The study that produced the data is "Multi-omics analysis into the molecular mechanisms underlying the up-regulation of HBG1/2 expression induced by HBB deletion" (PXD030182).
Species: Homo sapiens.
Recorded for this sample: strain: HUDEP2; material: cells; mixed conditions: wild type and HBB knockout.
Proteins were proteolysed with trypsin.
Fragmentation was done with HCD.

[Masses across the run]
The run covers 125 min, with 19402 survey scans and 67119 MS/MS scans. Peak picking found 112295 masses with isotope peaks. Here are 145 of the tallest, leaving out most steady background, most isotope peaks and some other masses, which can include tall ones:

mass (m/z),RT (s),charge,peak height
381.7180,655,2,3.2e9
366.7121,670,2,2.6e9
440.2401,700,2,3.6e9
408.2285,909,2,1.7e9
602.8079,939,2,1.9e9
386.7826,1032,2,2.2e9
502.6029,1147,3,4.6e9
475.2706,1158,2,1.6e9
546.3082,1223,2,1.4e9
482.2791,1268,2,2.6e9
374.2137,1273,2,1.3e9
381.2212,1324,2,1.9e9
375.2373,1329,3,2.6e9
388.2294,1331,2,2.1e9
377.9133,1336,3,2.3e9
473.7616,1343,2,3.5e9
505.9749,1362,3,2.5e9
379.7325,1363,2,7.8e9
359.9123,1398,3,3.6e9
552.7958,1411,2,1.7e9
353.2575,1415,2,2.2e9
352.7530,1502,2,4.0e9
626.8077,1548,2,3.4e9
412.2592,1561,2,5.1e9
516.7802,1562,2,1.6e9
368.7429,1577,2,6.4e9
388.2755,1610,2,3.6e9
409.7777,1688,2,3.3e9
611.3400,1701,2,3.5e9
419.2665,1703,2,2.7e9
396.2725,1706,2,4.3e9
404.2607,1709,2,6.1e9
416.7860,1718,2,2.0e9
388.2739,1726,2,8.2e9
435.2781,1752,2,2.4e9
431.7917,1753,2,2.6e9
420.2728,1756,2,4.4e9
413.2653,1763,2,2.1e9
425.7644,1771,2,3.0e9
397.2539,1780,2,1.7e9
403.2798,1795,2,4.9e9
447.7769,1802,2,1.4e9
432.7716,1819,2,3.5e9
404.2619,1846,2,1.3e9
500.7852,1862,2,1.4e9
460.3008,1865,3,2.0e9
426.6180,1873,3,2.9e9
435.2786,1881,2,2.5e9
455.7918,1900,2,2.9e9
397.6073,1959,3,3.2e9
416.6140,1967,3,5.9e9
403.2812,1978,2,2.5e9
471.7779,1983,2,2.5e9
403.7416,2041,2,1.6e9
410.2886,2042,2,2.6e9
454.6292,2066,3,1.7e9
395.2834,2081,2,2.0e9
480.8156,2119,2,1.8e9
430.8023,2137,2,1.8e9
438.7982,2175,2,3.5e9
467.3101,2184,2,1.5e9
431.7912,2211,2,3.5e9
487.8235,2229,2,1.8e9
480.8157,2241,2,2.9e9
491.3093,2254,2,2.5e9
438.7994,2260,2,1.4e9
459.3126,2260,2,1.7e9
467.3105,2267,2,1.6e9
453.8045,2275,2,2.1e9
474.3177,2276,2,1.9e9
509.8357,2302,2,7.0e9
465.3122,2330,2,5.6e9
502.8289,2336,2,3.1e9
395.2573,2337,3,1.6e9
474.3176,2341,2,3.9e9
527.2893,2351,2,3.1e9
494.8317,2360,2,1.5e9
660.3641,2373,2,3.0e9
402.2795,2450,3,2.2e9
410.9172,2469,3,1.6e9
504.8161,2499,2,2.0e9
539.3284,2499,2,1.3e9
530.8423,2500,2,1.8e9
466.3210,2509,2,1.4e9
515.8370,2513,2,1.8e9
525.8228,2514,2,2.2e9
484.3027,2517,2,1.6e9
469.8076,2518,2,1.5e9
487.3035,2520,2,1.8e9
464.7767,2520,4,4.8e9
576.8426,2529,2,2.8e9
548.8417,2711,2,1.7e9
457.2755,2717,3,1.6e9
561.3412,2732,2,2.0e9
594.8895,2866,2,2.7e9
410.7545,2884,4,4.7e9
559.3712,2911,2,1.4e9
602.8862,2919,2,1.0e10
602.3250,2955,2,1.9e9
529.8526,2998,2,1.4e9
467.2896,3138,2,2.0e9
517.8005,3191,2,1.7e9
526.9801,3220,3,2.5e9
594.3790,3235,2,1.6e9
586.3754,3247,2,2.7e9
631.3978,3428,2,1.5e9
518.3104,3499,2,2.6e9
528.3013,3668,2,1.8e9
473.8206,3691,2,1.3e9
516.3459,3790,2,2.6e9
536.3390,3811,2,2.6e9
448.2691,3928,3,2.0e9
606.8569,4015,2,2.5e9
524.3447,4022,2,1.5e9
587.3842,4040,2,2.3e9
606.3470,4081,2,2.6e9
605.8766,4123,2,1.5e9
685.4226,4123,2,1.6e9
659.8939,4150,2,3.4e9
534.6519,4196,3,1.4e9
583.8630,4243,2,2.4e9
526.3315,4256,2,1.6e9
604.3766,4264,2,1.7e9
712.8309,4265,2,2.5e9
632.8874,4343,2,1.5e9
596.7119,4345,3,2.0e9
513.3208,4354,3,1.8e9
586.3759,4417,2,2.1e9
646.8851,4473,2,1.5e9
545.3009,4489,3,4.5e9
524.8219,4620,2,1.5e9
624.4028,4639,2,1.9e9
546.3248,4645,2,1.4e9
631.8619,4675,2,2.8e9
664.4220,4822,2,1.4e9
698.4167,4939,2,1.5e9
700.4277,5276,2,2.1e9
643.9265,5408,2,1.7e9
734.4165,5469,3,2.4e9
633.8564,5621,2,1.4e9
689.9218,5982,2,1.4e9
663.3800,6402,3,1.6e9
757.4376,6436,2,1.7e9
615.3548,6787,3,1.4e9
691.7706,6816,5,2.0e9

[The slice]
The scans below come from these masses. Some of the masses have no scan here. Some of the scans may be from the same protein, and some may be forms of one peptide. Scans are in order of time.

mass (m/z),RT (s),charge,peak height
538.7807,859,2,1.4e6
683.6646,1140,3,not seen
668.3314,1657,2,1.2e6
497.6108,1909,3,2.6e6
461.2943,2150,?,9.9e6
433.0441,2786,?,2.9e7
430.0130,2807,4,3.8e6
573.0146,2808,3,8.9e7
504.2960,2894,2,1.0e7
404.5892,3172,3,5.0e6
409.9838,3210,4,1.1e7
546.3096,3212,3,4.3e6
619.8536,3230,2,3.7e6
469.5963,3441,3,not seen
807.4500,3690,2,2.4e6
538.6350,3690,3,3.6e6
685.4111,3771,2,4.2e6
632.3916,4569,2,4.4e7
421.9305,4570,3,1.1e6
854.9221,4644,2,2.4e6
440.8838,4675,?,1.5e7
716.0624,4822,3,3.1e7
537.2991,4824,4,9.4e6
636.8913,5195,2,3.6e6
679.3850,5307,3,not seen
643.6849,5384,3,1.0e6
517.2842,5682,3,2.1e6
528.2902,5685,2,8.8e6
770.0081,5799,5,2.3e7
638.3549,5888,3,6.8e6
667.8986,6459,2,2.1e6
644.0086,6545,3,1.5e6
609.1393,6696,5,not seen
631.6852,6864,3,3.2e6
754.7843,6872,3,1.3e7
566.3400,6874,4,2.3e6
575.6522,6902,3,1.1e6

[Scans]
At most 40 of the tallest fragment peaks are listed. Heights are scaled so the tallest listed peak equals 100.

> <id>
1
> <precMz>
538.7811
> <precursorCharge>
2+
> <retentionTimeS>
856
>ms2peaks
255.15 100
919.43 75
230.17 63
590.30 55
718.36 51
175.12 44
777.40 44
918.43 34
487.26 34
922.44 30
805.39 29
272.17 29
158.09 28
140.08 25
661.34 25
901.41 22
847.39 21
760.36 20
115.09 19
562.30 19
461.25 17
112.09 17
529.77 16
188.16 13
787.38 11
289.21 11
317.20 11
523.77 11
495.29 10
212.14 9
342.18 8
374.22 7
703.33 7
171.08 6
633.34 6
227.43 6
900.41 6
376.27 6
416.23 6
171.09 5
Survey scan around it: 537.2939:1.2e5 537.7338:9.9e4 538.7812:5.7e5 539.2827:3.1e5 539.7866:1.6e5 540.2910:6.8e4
Annotation: 112.09 = imm(R-NH3), 158.09 = y1-NH3, 175.12 = y1, 230.17 = cleaved tag, 255.15 = y2-NH3, 272.17 = y2, 289.21 = a1, 317.20 = b1, 342.18 = y3-NH3, 374.22 = b2, 416.23 = y4, 461.25 = b3, 487.26 = y5, 529.77 = parent-H2O^2, 562.30 = a4, 590.30 = b4, 633.34 = a5, 661.34 = b5, 703.33 = y7, 718.36 = b6, 760.36 = y8, 777.40 = a7, 787.38 = b7-H2O, 805.39 = b7
Leading candidate: (tmt)-SGSEAGSPR, probability 0.99
Source protein: RNA polymerase-associated protein CTR9 homolog (CTR9, Q6PD62)

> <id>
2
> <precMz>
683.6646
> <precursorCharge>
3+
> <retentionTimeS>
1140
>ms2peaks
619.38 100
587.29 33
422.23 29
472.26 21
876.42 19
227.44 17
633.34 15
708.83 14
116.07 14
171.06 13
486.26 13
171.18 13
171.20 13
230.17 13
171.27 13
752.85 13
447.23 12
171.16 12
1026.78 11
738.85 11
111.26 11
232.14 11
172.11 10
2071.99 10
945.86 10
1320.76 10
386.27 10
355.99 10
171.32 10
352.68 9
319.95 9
Annotation: 230.17 = cleaved tag, 232.14 = y2, 386.27 = b1, 422.23 = b6^2, 447.23 = y4, 486.26 = b7^2, 587.29 = b9^2, 633.34 = y6, 708.83 = b11^2, 876.42 = y8
Leading candidate: (tmt)-RPSGSEQSDNESVQSGR, probability 0.90
Source protein: RNA polymerase-associated protein CTR9 homolog (CTR9, Q6PD62)

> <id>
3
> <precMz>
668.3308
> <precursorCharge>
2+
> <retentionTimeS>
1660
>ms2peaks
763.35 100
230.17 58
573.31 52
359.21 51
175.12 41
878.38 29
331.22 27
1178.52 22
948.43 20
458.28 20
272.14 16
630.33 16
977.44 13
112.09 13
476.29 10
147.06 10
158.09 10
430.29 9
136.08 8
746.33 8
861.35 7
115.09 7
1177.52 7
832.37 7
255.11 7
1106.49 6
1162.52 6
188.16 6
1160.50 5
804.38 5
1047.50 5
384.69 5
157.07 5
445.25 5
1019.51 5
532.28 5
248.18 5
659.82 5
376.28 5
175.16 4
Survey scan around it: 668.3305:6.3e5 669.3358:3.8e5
Annotation: 112.09 = imm(R-NH3), 158.09 = y1-NH3, 175.12 = y1, 230.17 = cleaved tag, 272.14 = y2-NH3, 331.22 = a1, 359.21 = b1, 430.29 = a2, 445.25 = y4, 458.28 = b2, 532.28 = y5, 573.31 = b3, 630.33 = b4, 659.82 = parent-NH3^2, 746.33 = y7-NH3, 763.35 = y7, 804.38 = b5, 861.35 = y8-NH3, 878.38 = y8, 948.43 = b7, 977.44 = y9, 1019.51 = a8, 1047.50 = b8
Leading candidate: [+229.1629]-EVN[+0.9840]GC[+71.0371]SGVNR, probability 0.90
Source protein: Rho GTPase-activating protein 11A (ARHGAP11A, Q6P4F7)

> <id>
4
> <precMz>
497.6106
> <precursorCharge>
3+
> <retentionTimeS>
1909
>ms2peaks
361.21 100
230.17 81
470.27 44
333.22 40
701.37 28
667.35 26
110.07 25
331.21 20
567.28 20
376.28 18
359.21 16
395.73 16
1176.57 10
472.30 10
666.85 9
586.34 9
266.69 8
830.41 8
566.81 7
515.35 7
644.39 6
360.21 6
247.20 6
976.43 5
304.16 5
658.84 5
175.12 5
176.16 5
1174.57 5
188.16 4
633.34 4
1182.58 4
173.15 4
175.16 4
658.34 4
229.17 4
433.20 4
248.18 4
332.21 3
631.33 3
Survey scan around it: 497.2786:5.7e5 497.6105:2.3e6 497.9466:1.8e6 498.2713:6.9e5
Annotation: 230.17 = cleaved tag, 266.69 = y2^2, 331.21 = y3^2, 359.21 = b1, 376.28 = y1, 395.73 = y4^2, 472.30 = b2, 515.35 = y2-NH3, 566.81 = y7^2, 586.34 = b3, 644.39 = y3-NH3, 701.37 = b4, 830.41 = b5
Leading candidate: (tmt)-ELNDEERK(tmt), probability 0.99
Source protein: Ubiquitin conjugation factor E4 A (UBE4A, Q14139)

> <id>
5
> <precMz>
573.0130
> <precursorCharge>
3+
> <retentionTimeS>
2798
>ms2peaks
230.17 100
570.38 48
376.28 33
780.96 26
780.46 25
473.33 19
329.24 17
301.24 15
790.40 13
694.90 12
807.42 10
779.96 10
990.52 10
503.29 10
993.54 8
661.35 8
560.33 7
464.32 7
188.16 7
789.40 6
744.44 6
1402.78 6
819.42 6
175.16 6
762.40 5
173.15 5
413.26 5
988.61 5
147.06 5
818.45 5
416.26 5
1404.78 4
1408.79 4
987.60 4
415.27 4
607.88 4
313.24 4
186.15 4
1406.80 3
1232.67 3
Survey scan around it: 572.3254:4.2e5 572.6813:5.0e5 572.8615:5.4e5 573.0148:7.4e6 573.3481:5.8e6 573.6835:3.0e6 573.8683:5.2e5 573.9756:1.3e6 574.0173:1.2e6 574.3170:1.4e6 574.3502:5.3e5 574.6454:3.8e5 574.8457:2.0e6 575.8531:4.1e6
Annotation: 230.17 = cleaved tag, 301.24 = a1, 329.24 = b1, 376.28 = y1, 464.32 = y4^2, 473.33 = y2, 503.29 = b2, 570.38 = y3, 607.88 = y7^2, 661.35 = b4, 694.90 = y8^2, 762.40 = a5, 790.40 = b5
Leading candidate: [+229.1629]-VC[+71.0371]ASEK[+229.1629]PPK[+229.1629], probability 0.90
Source protein: Ubiquitin carboxyl-terminal hydrolase 5 (USP5, P45974)

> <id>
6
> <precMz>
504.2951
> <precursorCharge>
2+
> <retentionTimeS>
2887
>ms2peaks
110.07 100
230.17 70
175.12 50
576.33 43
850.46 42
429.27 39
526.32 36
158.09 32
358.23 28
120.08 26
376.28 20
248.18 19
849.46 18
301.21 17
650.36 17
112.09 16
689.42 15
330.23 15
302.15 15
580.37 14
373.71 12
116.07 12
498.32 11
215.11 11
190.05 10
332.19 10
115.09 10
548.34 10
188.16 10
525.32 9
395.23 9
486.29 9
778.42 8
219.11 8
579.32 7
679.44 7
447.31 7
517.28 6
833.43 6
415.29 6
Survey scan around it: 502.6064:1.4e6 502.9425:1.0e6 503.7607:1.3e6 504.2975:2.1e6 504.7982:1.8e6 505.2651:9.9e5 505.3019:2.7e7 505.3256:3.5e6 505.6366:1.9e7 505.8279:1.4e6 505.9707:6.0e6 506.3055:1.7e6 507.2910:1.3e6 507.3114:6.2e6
Annotation: 112.09 = imm(R-NH3), 120.08 = imm(F), 158.09 = y1-NH3, 175.12 = y1, 215.11 = y2-NH3, 230.17 = cleaved tag, 302.15 = y3-NH3, 330.23 = a1, 358.23 = b1, 429.27 = b2, 548.34 = a3, 576.33 = b3, 650.36 = y6, 689.42 = b4
Leading candidate: (tmt)-QAFLSGR, probability 0.99
Source protein: Aldehyde dehydrogenase family 3 member A2 (ALDH3A2, P51648)

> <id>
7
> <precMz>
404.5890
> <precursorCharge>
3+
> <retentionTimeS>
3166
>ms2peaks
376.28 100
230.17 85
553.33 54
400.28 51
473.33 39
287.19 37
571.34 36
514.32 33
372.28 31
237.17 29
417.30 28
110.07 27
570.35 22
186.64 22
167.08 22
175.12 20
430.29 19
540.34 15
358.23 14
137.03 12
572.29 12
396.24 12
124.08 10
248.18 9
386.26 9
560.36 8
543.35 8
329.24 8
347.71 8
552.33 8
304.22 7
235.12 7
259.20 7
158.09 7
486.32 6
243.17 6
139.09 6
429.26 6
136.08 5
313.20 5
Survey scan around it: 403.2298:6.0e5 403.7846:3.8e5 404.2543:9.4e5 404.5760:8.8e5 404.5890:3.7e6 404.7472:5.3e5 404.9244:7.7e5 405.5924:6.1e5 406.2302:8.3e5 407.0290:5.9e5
Annotation: 139.09 = internal S(-h2o)P-CO, 167.08 = internal S(-h2o)P, 230.17 = cleaved tag, 237.17 = y2^2, 259.20 = a1, 287.19 = b1, 372.28 = a2, 376.28 = y1, 400.28 = b2, 473.33 = y2, 486.32 = a3, 514.32 = b3, 543.35 = a4, 553.33 = b4-H2O, 571.34 = b4
Leading candidate: (tmt)-GINGVS(-h2o)PK(tmt), probability 0.50; anything else, probability 0.50
Source protein: Large ribosomal subunit protein uL30 (RPL7, P18124), if the peptide is right

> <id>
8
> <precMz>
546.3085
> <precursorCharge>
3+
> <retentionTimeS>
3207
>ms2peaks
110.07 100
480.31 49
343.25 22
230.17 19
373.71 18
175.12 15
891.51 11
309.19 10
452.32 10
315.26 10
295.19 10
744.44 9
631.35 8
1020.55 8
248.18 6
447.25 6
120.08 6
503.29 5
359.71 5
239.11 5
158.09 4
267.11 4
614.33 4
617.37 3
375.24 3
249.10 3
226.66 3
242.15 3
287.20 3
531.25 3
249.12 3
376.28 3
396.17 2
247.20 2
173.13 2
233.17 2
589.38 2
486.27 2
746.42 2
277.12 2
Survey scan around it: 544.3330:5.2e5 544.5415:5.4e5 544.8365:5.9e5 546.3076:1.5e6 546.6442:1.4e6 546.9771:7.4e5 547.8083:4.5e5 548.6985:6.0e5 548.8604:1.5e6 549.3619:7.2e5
Annotation: 110.07 = imm(H), 120.08 = imm(F), 158.09 = y1-NH3, 175.12 = y1, 230.17 = cleaved tag, 239.11 = internal HE-CO, 242.15 = internal LQ, 249.10 = internal HE-H2O, 249.12 = internal EF-CO, 267.11 = internal HE, 277.12 = internal EF, 309.19 = b3^2, 315.26 = a1, 343.25 = b1, 373.71 = b4^2, 375.24 = y3, 447.25 = b5^2, 452.32 = a2, 480.31 = b2, 486.27 = y4-NH3, 503.29 = y4, 589.38 = a3, 614.33 = y5-NH3, 617.37 = b3, 631.35 = y5, 744.44 = y6, 746.42 = b4, 891.51 = y7, 1020.55 = y8
Leading candidate: (tmt)-LHHEFLQQSLR, probability 0.99
Source protein: Mediator of RNA polymerase II transcription subunit 23 (MED23, Q9ULK4)

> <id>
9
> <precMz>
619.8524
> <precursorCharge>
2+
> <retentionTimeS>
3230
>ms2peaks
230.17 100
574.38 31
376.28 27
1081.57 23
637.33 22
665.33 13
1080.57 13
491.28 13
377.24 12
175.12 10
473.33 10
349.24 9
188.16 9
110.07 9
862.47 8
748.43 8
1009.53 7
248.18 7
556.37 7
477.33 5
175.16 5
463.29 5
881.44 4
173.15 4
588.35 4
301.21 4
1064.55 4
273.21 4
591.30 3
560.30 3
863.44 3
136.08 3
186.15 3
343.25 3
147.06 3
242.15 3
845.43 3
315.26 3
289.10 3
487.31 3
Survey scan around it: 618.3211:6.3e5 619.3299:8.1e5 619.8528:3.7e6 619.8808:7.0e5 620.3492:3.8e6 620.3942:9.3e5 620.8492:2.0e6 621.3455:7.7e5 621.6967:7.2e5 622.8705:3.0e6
Annotation: 230.17 = cleaved tag, 273.21 = a1, 301.21 = b1, 376.28 = y1, 473.33 = y2, 845.43 = b6-H2O, 863.44 = b6
Leading candidate: [+229.1629]-AGC[+71.0371]FSPK[+229.1629], probability 0.90
Source protein: Rho GTPase-activating protein 11A (ARHGAP11A, Q6P4F7)

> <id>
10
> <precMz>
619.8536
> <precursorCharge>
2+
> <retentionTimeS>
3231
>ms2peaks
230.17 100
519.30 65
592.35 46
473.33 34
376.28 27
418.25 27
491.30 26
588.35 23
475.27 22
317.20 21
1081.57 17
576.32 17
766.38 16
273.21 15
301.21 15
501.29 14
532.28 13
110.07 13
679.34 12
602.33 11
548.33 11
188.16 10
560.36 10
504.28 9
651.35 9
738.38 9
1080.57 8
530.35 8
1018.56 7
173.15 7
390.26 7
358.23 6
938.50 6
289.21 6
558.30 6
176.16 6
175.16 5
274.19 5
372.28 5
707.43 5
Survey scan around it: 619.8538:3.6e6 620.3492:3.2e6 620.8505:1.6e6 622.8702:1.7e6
The same precursor as scan 9 and at about the same time. Shared peaks include scan 9's b1, y1 and y2.
Annotation: 230.17 = cleaved tag, 273.21 = a1, 301.21 = b1, 358.23 = b2, 376.28 = y1, 473.33 = y2, 504.28 = a3, 532.28 = b3, 560.36 = y3, 651.35 = a4, 679.34 = b4, 707.43 = y4, 738.38 = a5, 766.38 = b5, 938.50 = y6
Leading candidate: [+229.1629]-AGC[+71.0371]FSPK[+229.1629], probability 0.90
Source protein: Rho GTPase-activating protein 11A (ARHGAP11A, Q6P4F7)

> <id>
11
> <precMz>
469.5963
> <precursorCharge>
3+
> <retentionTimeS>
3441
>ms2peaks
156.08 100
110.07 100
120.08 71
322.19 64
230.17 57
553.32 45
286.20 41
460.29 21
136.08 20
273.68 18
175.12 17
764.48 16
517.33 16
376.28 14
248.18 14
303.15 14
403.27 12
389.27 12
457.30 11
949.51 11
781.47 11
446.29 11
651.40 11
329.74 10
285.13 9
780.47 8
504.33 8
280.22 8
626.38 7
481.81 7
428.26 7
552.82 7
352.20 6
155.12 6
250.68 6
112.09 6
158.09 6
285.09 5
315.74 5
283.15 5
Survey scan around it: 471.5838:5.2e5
Annotation: -
Leading candidate: not identified

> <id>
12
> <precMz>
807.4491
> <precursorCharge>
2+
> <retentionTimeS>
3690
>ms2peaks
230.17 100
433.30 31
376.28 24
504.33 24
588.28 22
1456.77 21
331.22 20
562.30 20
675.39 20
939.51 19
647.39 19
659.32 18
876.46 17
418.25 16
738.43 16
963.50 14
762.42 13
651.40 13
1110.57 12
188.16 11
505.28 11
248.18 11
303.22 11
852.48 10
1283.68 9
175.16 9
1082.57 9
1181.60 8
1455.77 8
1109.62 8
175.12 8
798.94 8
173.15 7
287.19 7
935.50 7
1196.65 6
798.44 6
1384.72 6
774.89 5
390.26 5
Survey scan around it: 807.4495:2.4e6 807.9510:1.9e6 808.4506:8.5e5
Annotation: 230.17 = cleaved tag, 303.22 = a1, 331.22 = b1, 376.28 = y1, 390.26 = a2, 418.25 = b2, 433.30 = y2, 504.33 = y3, 505.28 = b3, 562.30 = b4, 647.39 = a5, 651.40 = y4, 675.39 = b5, 738.43 = y5, 762.42 = b6, 798.44 = parent-H2O^2, 798.94 = parent-NH3^2, 852.48 = y6, 876.46 = b7, 935.50 = a8, 939.51 = y7, 963.50 = b8, 1082.57 = a9, 1109.62 = y9, 1110.57 = b9, 1181.60 = b10, 1196.65 = y10, 1283.68 = y11
Leading candidate: (tmt)-TSSGLSNSFAGK(tmt), probability 0.99
Source protein: Sentrin-specific protease 1 (SENP1, Q9P0U3)

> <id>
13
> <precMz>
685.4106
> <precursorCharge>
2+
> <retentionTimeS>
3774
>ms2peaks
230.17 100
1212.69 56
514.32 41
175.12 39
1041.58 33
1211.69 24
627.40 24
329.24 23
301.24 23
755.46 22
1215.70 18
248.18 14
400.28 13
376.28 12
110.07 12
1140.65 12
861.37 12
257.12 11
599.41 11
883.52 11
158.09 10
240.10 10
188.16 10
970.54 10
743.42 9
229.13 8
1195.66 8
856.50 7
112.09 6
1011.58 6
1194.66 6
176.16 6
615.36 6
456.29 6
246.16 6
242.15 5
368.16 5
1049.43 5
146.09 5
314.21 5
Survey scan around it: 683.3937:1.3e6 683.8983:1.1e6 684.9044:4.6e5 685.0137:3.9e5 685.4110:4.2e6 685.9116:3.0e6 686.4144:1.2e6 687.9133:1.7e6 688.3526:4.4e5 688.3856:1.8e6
Annotation: 112.09 = imm(R-NH3), 158.09 = y1-NH3, 175.12 = y1, 229.13 = y2-NH3, 230.17 = cleaved tag, 242.15 = internal IQ, 246.16 = y2, 257.12 = internal QQ, 301.24 = a1, 329.24 = b1, 400.28 = b2, 514.32 = b3, 599.41 = a4, 615.36 = y5, 627.40 = b4, 743.42 = y6, 755.46 = b5, 856.50 = y7, 883.52 = b6, 970.54 = y8, 1011.58 = b7, 1041.58 = y9
Leading candidate: (tmt)-VANIQQQLAR, probability 0.99
Source protein: Protein WWC3 (WWC3, Q9ULE0)

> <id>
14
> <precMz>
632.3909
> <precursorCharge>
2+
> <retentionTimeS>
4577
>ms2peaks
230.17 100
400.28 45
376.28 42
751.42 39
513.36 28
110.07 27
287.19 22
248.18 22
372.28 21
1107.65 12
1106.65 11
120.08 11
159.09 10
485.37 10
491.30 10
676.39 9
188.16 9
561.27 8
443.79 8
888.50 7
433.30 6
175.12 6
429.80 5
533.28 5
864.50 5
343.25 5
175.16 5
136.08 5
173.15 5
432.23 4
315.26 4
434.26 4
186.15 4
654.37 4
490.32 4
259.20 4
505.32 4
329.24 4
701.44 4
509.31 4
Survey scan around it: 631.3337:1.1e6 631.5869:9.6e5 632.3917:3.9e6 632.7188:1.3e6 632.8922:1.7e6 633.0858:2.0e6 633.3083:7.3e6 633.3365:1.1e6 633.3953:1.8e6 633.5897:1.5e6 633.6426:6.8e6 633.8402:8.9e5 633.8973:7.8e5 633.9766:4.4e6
Annotation: 136.08 = imm(Y), 230.17 = cleaved tag, 259.20 = a1, 287.19 = b1, 372.28 = a2, 376.28 = y1, 400.28 = b2, 485.37 = a3, 491.30 = y2, 513.36 = b3, 654.37 = y3, 751.42 = y4, 864.50 = y5, 888.50 = b6
Leading candidate: (tmt)-GLLPYDK(tmt), probability 0.99
Source protein: Mediator of RNA polymerase II transcription subunit 23 (MED23, Q9ULK4)

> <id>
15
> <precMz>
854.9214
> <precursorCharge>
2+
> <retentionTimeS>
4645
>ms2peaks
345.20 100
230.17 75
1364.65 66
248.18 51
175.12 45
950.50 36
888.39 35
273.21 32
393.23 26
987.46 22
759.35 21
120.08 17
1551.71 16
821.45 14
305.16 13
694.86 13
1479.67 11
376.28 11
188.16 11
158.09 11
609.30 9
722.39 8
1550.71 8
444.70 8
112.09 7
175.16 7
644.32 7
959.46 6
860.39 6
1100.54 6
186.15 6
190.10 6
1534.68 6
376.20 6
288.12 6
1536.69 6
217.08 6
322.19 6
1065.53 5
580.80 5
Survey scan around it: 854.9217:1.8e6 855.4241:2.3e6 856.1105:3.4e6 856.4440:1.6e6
Annotation: 112.09 = imm(R-NH3), 120.08 = imm(F), 158.09 = y1-NH3, 175.12 = y1, 217.08 = internal SE, 230.17 = cleaved tag, 288.12 = internal SEA, 305.16 = y2-NH3, 322.19 = y2, 345.20 = b1, 376.20 = y3-NH3, 393.23 = y3, 609.30 = y5, 644.32 = b4, 722.39 = y6, 759.35 = b5, 821.45 = y7, 888.39 = b6, 950.50 = y8, 959.46 = a7, 987.46 = b7, 1065.53 = y9, 1100.54 = b8, 1364.65 = y12
Leading candidate: (tmt)-N(deam)GNQDEVLSEAFR, probability 0.99
Source protein: Sentrin-specific protease 1 (SENP1, Q9P0U3)

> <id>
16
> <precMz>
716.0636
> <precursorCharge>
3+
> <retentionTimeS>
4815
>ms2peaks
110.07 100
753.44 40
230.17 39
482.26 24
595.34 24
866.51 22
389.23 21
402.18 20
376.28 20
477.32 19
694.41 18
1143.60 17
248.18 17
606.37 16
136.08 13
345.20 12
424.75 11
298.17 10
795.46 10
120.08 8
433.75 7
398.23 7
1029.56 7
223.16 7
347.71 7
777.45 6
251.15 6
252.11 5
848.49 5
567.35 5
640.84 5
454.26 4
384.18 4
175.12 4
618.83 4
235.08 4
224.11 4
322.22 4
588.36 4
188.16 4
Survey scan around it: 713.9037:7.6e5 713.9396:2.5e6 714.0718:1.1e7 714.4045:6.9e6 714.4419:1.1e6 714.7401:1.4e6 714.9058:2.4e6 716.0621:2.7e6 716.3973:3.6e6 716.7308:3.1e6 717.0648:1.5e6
Annotation: 110.07 = imm(H), 120.08 = imm(F), 136.08 = imm(Y), 223.16 = internal HL-CO, 224.11 = internal NH-CO, 230.17 = cleaved tag, 251.15 = internal HL, 252.11 = internal NH, 298.17 = b3^2, 345.20 = b1, 347.71 = b4^2, 376.28 = y1, 389.23 = b5-H2O^2, 398.23 = b5^2, 424.75 = b6-H2O^2, 433.75 = b6^2, 454.26 = a2, 477.32 = y2, 482.26 = b2, 567.35 = a3, 588.36 = y3-H2O, 595.34 = b3, 606.37 = y3, 640.84 = b9^2, 694.41 = b4, 753.44 = y4, 777.45 = b5-H2O, 795.46 = b5, 848.49 = b6-H2O, 1029.56 = b7, 1143.60 = b8
Leading candidate: (tmt)-DHLVTAYNHLFETK(tmt), probability 0.99
Source protein: Peptidyl-prolyl cis-trans isomerase FKBP3 (FKBP3, Q00688)

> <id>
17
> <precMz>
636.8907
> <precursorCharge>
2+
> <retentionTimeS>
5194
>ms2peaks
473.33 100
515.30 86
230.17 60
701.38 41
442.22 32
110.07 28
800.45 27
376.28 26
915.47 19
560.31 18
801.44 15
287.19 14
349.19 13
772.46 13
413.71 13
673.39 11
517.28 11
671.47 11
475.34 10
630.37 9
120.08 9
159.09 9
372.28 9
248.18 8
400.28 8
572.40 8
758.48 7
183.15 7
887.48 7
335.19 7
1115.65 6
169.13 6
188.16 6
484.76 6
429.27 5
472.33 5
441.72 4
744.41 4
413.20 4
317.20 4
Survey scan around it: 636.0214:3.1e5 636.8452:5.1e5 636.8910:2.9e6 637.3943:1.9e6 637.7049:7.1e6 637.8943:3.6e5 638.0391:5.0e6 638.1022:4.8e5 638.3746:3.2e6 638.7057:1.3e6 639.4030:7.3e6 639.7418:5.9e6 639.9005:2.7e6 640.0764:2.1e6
Annotation: 159.09 = imm(W), 230.17 = cleaved tag, 287.19 = b1, 372.28 = a2, 376.28 = y1, 400.28 = b2, 473.33 = y2, 515.30 = b3, 572.40 = y3, 673.39 = a4, 701.38 = b4, 758.48 = y4, 772.46 = a5, 800.45 = b5
Leading candidate: (tmt)-GLDWVPK(tmt), probability 0.99
Source protein: Ubiquitin carboxyl-terminal hydrolase 5 (USP5, P45974) (or a close relative)

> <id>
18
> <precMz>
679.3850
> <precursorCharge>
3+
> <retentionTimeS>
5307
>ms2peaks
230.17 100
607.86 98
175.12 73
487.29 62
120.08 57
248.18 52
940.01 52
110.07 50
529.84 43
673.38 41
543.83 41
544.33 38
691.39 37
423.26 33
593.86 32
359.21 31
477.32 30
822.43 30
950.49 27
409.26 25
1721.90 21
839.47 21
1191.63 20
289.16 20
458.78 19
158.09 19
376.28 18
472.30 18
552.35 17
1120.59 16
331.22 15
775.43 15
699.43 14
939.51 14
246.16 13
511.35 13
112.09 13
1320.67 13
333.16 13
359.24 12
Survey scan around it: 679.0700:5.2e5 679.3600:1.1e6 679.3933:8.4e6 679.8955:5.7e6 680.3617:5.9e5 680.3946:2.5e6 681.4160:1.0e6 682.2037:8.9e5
Annotation: 112.09 = imm(R-NH3), 120.08 = imm(F), 158.09 = y1-NH3, 175.12 = y1, 230.17 = cleaved tag, 246.16 = y2, 331.22 = a1, 333.16 = internal FGQ, 359.21 = b1, 359.24 = y3, 423.26 = b3^2, 458.78 = b4^2, 543.83 = b6^2, 544.33 = y5, 607.86 = b7^2, 673.38 = b8^2, 691.39 = y6, 775.43 = b10^2, 822.43 = y7, 950.49 = y8, 1120.59 = y10, 1191.63 = y11, 1320.67 = y12
Leading candidate: (tmt)-EK(tmt)EAGLQMFGQLAR, probability 0.99
Source protein: Ubiquitin conjugation factor E4 A (UBE4A, Q14139)

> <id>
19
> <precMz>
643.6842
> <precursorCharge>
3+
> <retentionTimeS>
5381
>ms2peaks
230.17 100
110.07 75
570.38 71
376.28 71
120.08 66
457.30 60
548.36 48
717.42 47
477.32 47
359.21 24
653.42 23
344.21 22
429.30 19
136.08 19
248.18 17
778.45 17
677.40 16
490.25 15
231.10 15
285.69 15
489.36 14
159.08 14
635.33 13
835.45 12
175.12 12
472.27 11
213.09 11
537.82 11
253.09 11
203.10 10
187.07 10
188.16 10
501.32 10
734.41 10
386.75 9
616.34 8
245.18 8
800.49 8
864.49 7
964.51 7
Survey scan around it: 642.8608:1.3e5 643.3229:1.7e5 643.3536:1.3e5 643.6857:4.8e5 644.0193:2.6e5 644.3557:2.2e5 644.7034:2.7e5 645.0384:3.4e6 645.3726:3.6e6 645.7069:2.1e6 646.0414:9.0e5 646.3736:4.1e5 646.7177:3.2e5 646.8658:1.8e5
Annotation: 120.08 = imm(F), 159.08 = internal TG, 187.07 = internal GE, 203.10 = internal ET-CO, 213.09 = internal ET-H2O, 230.17 = cleaved tag, 231.10 = internal ET, 344.21 = b1, 376.28 = y1, 429.30 = a2, 457.30 = b2, 477.32 = y2, 548.36 = y3, 570.38 = b3, 653.42 = b4-CH4SO, 677.40 = y4, 717.42 = b4, 778.45 = y5, 800.49 = b5-CH4SO, 864.49 = b5, 964.51 = y7
Leading candidate: (tmt)-NILM(ox)FTGETEATK(tmt), probability 0.99
Source protein: RNA polymerase-associated protein CTR9 homolog (CTR9, Q6PD62)

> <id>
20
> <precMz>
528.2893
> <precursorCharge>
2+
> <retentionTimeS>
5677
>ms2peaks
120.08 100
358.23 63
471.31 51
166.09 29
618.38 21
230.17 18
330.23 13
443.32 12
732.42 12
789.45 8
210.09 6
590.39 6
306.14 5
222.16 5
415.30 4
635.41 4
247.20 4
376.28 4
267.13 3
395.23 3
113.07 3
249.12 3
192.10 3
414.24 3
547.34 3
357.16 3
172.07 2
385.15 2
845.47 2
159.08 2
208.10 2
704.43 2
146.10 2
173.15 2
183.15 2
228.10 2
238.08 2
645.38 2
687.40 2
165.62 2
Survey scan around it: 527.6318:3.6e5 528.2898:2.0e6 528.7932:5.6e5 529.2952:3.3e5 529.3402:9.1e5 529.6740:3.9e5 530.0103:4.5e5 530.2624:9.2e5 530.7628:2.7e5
Annotation: 120.08 = imm(F), 159.08 = internal GT, 166.09 = y1, 172.07 = internal NG, 230.17 = cleaved tag, 249.12 = y2-H2O, 267.13 = y2, 306.14 = y3-H2O, 330.23 = a1, 358.23 = b1, 443.32 = a2, 471.31 = b2, 590.39 = a3, 618.38 = b3, 704.43 = a4, 732.42 = b4, 789.45 = b5
Leading candidate: (tmt)-QIFNGTF, probability 0.99
Source protein: Large ribosomal subunit protein uL30 (RPL7, P18124)

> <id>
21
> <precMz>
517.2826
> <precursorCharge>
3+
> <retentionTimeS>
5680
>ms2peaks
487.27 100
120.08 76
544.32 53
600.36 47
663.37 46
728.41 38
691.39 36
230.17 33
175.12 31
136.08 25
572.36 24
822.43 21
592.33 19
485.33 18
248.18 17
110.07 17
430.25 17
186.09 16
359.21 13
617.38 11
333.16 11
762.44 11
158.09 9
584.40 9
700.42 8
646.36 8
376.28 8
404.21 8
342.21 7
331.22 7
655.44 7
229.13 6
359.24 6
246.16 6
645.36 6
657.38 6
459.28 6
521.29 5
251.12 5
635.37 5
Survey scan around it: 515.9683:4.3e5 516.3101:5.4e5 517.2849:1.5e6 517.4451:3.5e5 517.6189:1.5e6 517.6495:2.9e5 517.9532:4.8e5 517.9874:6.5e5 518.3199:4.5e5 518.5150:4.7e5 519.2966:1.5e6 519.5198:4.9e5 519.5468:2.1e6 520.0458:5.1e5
Compared with scan 18, the neutral mass is about 486.31 Da lighter. The peaks in common include scan 18's b1, y1, y2, y3, y5, y6 and y7.
Annotation: 120.08 = imm(F), 158.09 = y1-NH3, 175.12 = y1, 186.09 = internal GQ, 229.13 = y2-NH3, 230.17 = cleaved tag, 246.16 = y2, 331.22 = a1, 333.16 = internal FGQ, 342.21 = y3-NH3, 359.21 = b1, 359.24 = y3, 430.25 = b2, 459.28 = a3, 487.27 = b3, 544.32 = y5, 572.36 = a4, 600.36 = b4, 691.39 = y6, 700.42 = a5, 728.41 = b5, 822.43 = y7
Leading candidate: (tmt)-EAGLQMFGQLAR, probability 0.99
Source protein: Ubiquitin conjugation factor E4 A (UBE4A, Q14139)

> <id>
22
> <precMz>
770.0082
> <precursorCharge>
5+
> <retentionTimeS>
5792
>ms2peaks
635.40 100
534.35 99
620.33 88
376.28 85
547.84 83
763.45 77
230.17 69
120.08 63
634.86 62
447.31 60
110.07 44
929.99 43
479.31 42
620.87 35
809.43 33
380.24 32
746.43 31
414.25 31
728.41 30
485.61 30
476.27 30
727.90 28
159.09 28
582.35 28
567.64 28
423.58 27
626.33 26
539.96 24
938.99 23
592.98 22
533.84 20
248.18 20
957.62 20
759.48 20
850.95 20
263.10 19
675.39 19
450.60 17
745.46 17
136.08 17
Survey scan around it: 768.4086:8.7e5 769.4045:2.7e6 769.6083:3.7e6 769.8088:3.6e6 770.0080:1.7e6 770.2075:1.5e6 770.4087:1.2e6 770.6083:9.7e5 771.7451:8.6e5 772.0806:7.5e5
Annotation: 110.07 = imm(H), 120.08 = imm(F), 136.08 = imm(Y), 159.09 = imm(W), 230.17 = cleaved tag, 263.10 = internal FD, 376.28 = y1, 380.24 = b3^2, 423.58 = b7^3, 447.31 = y2, 479.31 = b5^2, 485.61 = b8^3, 534.35 = y3, 539.96 = b9^3, 547.84 = b6^2, 626.33 = b12^3, 634.86 = b7^2, 635.40 = y4, 727.90 = b8^2, 728.41 = b8^2 13C, 746.43 = y5-NH3, 759.48 = b3, 763.45 = y5, 809.43 = b9^2, 850.95 = b10-H2O^2, 929.99 = b12-H2O^2, 938.99 = b12^2, 957.62 = b5
Leading candidate: [+229.1629]-K[+229.1629]GDVVHC[+71.0371]WYTGTLQDGTVFDTNIQTSAK[+229.1629] picked at isotope +3, probability 0.85; anything else, probability 0.15
Source protein: Peptidyl-prolyl cis-trans isomerase FKBP3 (FKBP3, Q00688)

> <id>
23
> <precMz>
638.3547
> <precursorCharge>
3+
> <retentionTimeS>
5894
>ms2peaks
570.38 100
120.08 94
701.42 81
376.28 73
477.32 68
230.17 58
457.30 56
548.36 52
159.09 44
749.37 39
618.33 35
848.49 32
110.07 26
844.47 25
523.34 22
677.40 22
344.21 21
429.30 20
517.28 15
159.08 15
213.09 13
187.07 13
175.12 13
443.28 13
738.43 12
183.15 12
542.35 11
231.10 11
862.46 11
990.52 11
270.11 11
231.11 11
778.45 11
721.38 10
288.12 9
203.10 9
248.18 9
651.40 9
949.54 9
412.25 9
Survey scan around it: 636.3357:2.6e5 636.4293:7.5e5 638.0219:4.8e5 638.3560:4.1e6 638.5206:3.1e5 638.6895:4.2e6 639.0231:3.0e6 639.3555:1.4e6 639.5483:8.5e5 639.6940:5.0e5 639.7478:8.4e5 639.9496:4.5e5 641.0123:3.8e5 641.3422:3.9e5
Relative to scan 19, the neutral mass is about 15.99 Da lighter. The peaks in common include that scan's b1, b2, b3, y1, y2, y3, y4 and y5. Moved by the same mass: scan 19's b4 to 701.42, b5 to 848.49.
Annotation: 120.08 = imm(F), 159.08 = internal TG, 187.07 = internal GE, 203.10 = internal ET-CO, 213.09 = internal ET-H2O, 230.17 = cleaved tag, 231.10 = internal ET, 270.11 = internal TGE-H2O, 288.12 = internal TGE, 344.21 = b1, 376.28 = y1, 429.30 = a2, 457.30 = b2, 477.32 = y2, 548.36 = y3, 570.38 = b3, 677.40 = y4, 701.42 = b4, 778.45 = y5, 848.49 = b5, 949.54 = b6
Leading candidate: (tmt)-NILMFTGETEATK(tmt), probability 0.99
Source protein: RNA polymerase-associated protein CTR9 homolog (CTR9, Q6PD62)

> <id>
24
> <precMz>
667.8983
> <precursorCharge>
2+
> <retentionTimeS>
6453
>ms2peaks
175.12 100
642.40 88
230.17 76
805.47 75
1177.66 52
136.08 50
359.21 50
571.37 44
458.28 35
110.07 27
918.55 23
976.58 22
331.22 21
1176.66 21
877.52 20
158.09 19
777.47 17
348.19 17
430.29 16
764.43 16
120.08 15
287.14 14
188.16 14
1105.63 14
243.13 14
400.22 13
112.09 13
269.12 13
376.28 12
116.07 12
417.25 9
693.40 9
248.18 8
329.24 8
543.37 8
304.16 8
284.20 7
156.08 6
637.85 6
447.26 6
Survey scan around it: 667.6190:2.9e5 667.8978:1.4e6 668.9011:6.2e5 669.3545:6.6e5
Annotation: 112.09 = imm(R-NH3), 136.08 = imm(Y), 158.09 = y1-NH3, 175.12 = y1, 230.17 = cleaved tag, 243.13 = internal LE, 284.20 = internal VIA, 287.14 = y2-NH3, 304.16 = y2, 331.22 = a1, 348.19 = internal IAY, 359.21 = b1, 400.22 = y3-NH3, 417.25 = y3, 430.29 = a2, 447.26 = internal VIAY, 458.28 = b2, 543.37 = a3, 571.37 = b3, 642.40 = b4, 693.40 = y5, 764.43 = y6, 777.47 = a5, 805.47 = b5, 877.52 = y7, 918.55 = b6, 976.58 = y8
Leading candidate: (tmt)-EVIAYILER, probability 0.99
Source protein: Mediator of RNA polymerase II transcription subunit 23 (MED23, Q9ULK4)

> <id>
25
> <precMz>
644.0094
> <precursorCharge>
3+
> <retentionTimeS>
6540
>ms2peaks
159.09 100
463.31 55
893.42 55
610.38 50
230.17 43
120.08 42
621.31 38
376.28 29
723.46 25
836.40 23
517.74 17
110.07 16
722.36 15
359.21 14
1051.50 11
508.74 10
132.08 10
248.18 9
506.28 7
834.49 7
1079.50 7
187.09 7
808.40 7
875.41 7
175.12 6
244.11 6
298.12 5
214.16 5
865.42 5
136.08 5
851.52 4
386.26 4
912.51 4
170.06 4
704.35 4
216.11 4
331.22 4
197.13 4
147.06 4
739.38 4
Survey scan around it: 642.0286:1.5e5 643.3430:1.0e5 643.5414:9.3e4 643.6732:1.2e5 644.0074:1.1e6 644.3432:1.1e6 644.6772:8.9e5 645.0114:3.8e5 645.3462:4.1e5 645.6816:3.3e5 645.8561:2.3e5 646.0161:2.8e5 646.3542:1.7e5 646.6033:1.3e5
Annotation: 120.08 = imm(F), 159.09 = imm(W), 216.11 = internal GW-CO, 230.17 = cleaved tag, 244.11 = internal GW, 331.22 = a1, 359.21 = b1, 376.28 = y1, 463.31 = y2, 506.28 = b2, 610.38 = y3, 621.31 = b3, 704.35 = b4-H2O, 722.36 = b4, 723.46 = y4, 808.40 = a5, 834.49 = y5-NH3, 836.40 = b5, 851.52 = y5, 865.42 = a6, 875.41 = b6-H2O, 893.42 = b6, 1051.50 = a7, 1079.50 = b7
Leading candidate: (tmt)-EFDTNGWQLFSK(tmt), probability 0.99
Source protein: Sentrin-specific protease 1 (SENP1, Q9P0U3)

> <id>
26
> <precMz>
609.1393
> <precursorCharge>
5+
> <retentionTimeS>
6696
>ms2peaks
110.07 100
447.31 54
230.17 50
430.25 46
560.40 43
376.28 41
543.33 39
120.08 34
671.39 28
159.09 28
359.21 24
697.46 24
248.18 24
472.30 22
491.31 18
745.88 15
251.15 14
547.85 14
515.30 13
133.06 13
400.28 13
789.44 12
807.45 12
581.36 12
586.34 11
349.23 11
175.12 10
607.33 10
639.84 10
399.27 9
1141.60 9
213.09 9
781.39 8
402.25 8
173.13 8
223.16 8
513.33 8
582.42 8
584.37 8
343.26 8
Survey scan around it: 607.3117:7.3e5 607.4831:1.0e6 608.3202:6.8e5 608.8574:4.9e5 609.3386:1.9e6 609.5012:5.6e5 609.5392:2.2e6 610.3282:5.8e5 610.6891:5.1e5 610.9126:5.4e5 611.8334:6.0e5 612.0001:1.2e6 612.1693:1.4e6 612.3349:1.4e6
Annotation: 110.07 = imm(H), 159.09 = imm(W), 213.09 = internal PD, 223.16 = internal LH-CO, 230.17 = cleaved tag, 251.15 = internal LH, 349.23 = y4^2, 359.21 = b1, 376.28 = y1, 402.25 = a2, 430.25 = b2, 447.31 = y2, 491.31 = y7^2, 543.33 = b3, 547.85 = y8^2, 560.40 = y3, 639.84 = b9^2, 671.39 = b4, 697.46 = y4, 745.88 = b11^2, 781.39 = b12^2, 1141.60 = b8
Leading candidate: (tmt)-EALQINQDHPDAWSLIGNLHLAK(tmt), probability 0.99
Source protein: RNA polymerase-associated protein CTR9 homolog (CTR9, Q6PD62)

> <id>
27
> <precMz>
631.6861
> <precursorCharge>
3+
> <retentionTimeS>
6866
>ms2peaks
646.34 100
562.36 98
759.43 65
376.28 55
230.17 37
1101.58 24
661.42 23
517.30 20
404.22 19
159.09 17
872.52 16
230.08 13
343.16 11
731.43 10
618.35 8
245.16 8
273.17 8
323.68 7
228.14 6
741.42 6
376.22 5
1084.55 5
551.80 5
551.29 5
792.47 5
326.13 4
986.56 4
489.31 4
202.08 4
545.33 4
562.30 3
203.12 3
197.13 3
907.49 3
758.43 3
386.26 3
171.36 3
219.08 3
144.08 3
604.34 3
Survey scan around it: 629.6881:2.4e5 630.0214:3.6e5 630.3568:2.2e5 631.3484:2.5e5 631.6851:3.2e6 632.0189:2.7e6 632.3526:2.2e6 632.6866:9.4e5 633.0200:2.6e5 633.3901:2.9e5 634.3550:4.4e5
Annotation: 159.09 = imm(W), 202.08 = internal ND-CO, 228.14 = internal LN, 230.08 = internal ND, 230.17 = cleaved tag, 273.17 = y2-NH3^2, 343.16 = internal LND, 376.22 = a1, 376.28 = y1, 404.22 = b1, 489.31 = a2, 517.30 = b2, 545.33 = y2-NH3, 562.36 = y2, 618.35 = a3, 646.34 = b3, 661.42 = y3, 731.43 = a4, 741.42 = b4-H2O, 759.43 = b4, 792.47 = y4, 872.52 = b5, 907.49 = y5, 986.56 = b6, 1084.55 = b7-NH3, 1101.58 = b7
Leading candidate: [+229.1629]-C[+71.0371]IEILNDMVWK[+229.1629], probability 0.90
Source protein: Mediator of RNA polymerase II transcription subunit 23 (MED23, Q9ULK4)

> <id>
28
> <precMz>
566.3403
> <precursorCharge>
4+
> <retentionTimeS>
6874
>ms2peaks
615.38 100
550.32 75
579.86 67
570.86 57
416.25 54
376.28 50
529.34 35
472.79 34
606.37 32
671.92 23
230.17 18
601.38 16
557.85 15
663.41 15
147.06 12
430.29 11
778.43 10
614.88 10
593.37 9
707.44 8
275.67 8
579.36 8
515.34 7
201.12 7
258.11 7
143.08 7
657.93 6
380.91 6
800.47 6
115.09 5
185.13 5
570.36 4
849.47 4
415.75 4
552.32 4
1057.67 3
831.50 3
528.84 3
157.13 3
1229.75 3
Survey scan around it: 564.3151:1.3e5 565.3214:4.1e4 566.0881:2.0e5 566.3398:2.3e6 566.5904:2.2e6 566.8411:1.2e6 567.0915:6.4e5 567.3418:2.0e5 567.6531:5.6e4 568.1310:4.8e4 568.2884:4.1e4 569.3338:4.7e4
Annotation: 115.09 = internal AA-CO, 143.08 = internal AA, 157.13 = internal AI-CO, 185.13 = internal AI, 230.17 = cleaved tag, 258.11 = internal AAD, 275.67 = y2^2, 376.28 = y1, 416.25 = b3^2, 472.79 = b4^2, 529.34 = b5^2, 550.32 = y2, 570.86 = b6-H2O^2, 579.86 = b6^2, 606.37 = b7-H2O^2, 615.38 = b7^2, 663.41 = y3, 671.92 = b8^2, 707.44 = b9^2, 778.43 = y4, 800.47 = b11^2, 831.50 = b3, 849.47 = y5, 1057.67 = b5, 1229.75 = b7
Leading candidate: [+229.1629]-EK[+229.1629]DILTAIAADLC[+71.0371]K[+229.1629], probability 0.90
Source protein: Aldehyde dehydrogenase family 3 member A2 (ALDH3A2, P51648)

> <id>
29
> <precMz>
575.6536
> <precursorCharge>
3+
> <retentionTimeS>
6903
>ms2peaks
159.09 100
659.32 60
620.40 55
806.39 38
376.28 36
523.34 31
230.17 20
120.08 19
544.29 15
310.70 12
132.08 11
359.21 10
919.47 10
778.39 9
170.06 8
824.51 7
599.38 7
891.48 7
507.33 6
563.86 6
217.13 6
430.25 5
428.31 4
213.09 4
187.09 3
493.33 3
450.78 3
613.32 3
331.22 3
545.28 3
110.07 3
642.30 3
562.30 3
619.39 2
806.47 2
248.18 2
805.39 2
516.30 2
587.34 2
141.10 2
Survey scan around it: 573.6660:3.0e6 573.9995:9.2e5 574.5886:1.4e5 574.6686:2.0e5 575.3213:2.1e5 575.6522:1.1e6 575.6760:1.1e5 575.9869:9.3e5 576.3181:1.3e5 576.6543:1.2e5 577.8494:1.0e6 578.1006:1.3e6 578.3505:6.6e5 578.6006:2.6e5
Annotation: 120.08 = imm(F), 159.09 = imm(W), 230.17 = cleaved tag, 310.70 = y3^2, 331.22 = a1, 359.21 = b1, 376.28 = y1, 430.25 = b2, 516.30 = a3, 523.34 = y2, 544.29 = b3, 620.40 = y3, 642.30 = b4-NH3, 659.32 = b4, 778.39 = a5, 806.39 = b5, 806.47 = y4, 891.48 = a6, 919.47 = b6
Leading candidate: (tmt)-EANN(deam)FLWPFK(tmt), probability 0.95
Source protein: Large ribosomal subunit protein uL30 (RPL7, P18124)

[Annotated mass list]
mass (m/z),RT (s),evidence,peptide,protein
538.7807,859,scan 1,(tmt)-SGSEAGSPR,CTR9
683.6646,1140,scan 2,(tmt)-RPSGSEQSDNESVQSGR,CTR9
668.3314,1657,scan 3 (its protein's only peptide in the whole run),[+229.1629]-EVN[+0.9840]GC[+71.0371]SGVNR,ARHGAP11A (rests on one peptide)
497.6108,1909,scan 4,(tmt)-ELNDEERK(tmt),UBE4A
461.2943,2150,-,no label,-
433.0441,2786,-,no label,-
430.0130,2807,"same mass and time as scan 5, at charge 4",[+229.1629]-VC[+71.0371]ASEK[+229.1629]PPK[+229.1629],USP5
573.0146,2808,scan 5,[+229.1629]-VC[+71.0371]ASEK[+229.1629]PPK[+229.1629],USP5
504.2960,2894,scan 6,(tmt)-QAFLSGR,ALDH3A2
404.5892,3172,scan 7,(tmt)-GINGVS(-h2o)PK(tmt) (uncertain),"RPL7, if the peptide is right"
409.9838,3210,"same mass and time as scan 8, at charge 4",(tmt)-LHHEFLQQSLR,MED23
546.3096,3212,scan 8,(tmt)-LHHEFLQQSLR,MED23
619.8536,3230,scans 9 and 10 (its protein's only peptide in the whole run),[+229.1629]-AGC[+71.0371]FSPK[+229.1629],ARHGAP11A (rests on one peptide)
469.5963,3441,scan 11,no label,-
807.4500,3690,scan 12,(tmt)-TSSGLSNSFAGK(tmt),SENP1
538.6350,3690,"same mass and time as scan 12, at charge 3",(tmt)-TSSGLSNSFAGK(tmt),SENP1
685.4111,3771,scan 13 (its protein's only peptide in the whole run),(tmt)-VANIQQQLAR,WWC3 (rests on one peptide)
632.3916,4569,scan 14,(tmt)-GLLPYDK(tmt),MED23
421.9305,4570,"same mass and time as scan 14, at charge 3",(tmt)-GLLPYDK(tmt),MED23
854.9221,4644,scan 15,(tmt)-N(deam)GNQDEVLSEAFR,SENP1
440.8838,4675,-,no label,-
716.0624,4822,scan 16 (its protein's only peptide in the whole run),(tmt)-DHLVTAYNHLFETK(tmt),FKBP3 (rests on one peptide)
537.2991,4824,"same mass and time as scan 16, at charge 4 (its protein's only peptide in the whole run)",(tmt)-DHLVTAYNHLFETK(tmt),FKBP3 (rests on one peptide)
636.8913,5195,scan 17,(tmt)-GLDWVPK(tmt),USP5 (or a close relative)
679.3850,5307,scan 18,(tmt)-EK(tmt)EAGLQMFGQLAR,UBE4A
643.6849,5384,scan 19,(tmt)-NILM(ox)FTGETEATK(tmt),CTR9
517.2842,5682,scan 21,(tmt)-EAGLQMFGQLAR,UBE4A
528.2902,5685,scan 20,(tmt)-QIFNGTF,RPL7
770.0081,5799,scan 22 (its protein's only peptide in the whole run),[+229.1629]-K[+229.1629]GDVVHC[+71.0371]WYTGTLQDGTVFDTNIQTSAK[+229.1629] picked at isotope +3,FKBP3 (rests on one peptide)
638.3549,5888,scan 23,(tmt)-NILMFTGETEATK(tmt),CTR9
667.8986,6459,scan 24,(tmt)-EVIAYILER,MED23
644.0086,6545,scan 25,(tmt)-EFDTNGWQLFSK(tmt),SENP1
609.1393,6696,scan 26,(tmt)-EALQINQDHPDAWSLIGNLHLAK(tmt),CTR9
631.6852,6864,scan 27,[+229.1629]-C[+71.0371]IEILNDMVWK[+229.1629],MED23
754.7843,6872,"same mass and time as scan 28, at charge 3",[+229.1629]-EK[+229.1629]DILTAIAADLC[+71.0371]K[+229.1629],ALDH3A2
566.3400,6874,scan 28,[+229.1629]-EK[+229.1629]DILTAIAADLC[+71.0371]K[+229.1629],ALDH3A2
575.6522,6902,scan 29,(tmt)-EANN(deam)FLWPFK(tmt),RPL7

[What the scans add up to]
- Scans 1, 2, 19, 23 and 26: 4 peptides of RNA polymerase-associated protein CTR9 homolog (CTR9, Q6PD62). These scans cover residues 556-578, 887-899, 1066-1074 and 1095-1111 of its 1173 residues.
- Scans 3, 9 and 10: 2 peptides of Rho GTPase-activating protein 11A (ARHGAP11A, Q6P4F7). These scans cover residues 418-424 and 447-456 of its 1023 residues.
- Scans 4, 18 and 21: 3 peptides of Ubiquitin conjugation factor E4 A (UBE4A, Q14139). These scans cover residues 469-476 and 831-844 of its 1066 residues.
- Scans 5 and 17: 2 peptides of Ubiquitin carboxyl-terminal hydrolase 5 (USP5, P45974). These scans cover residues 579-585 and 837-845 of its 858 residues. 1 of the peptides could also come from a close relative.
- Scans 6 and 28: 2 peptides of Aldehyde dehydrogenase family 3 member A2 (ALDH3A2, P51648). These scans cover residues 10-16 and 38-51 of its 485 residues.
- Scans 8, 14, 24 and 27: 4 peptides of Mediator of RNA polymerase II transcription subunit 23 (MED23, Q9ULK4). These scans cover residues 165-173, 254-260, 453-463 and 846-856 of its 1368 residues.
- Scans 12, 15 and 25: 3 peptides of Sentrin-specific protease 1 (SENP1, Q9P0U3). These scans cover residues 125-136, 437-449 and 578-589 of its 644 residues.
- Scans 16 and 22: 2 peptides of Peptidyl-prolyl cis-trans isomerase FKBP3 (FKBP3, Q00688). These scans cover residues 57-70 and 127-154 of its 224 residues.
- Scans 20 and 29: 2 peptides of Large ribosomal subunit protein uL30 (RPL7, P18124). These scans cover residues 116-122 and 203-212 of its 248 residues. Scan 7 may belong here too.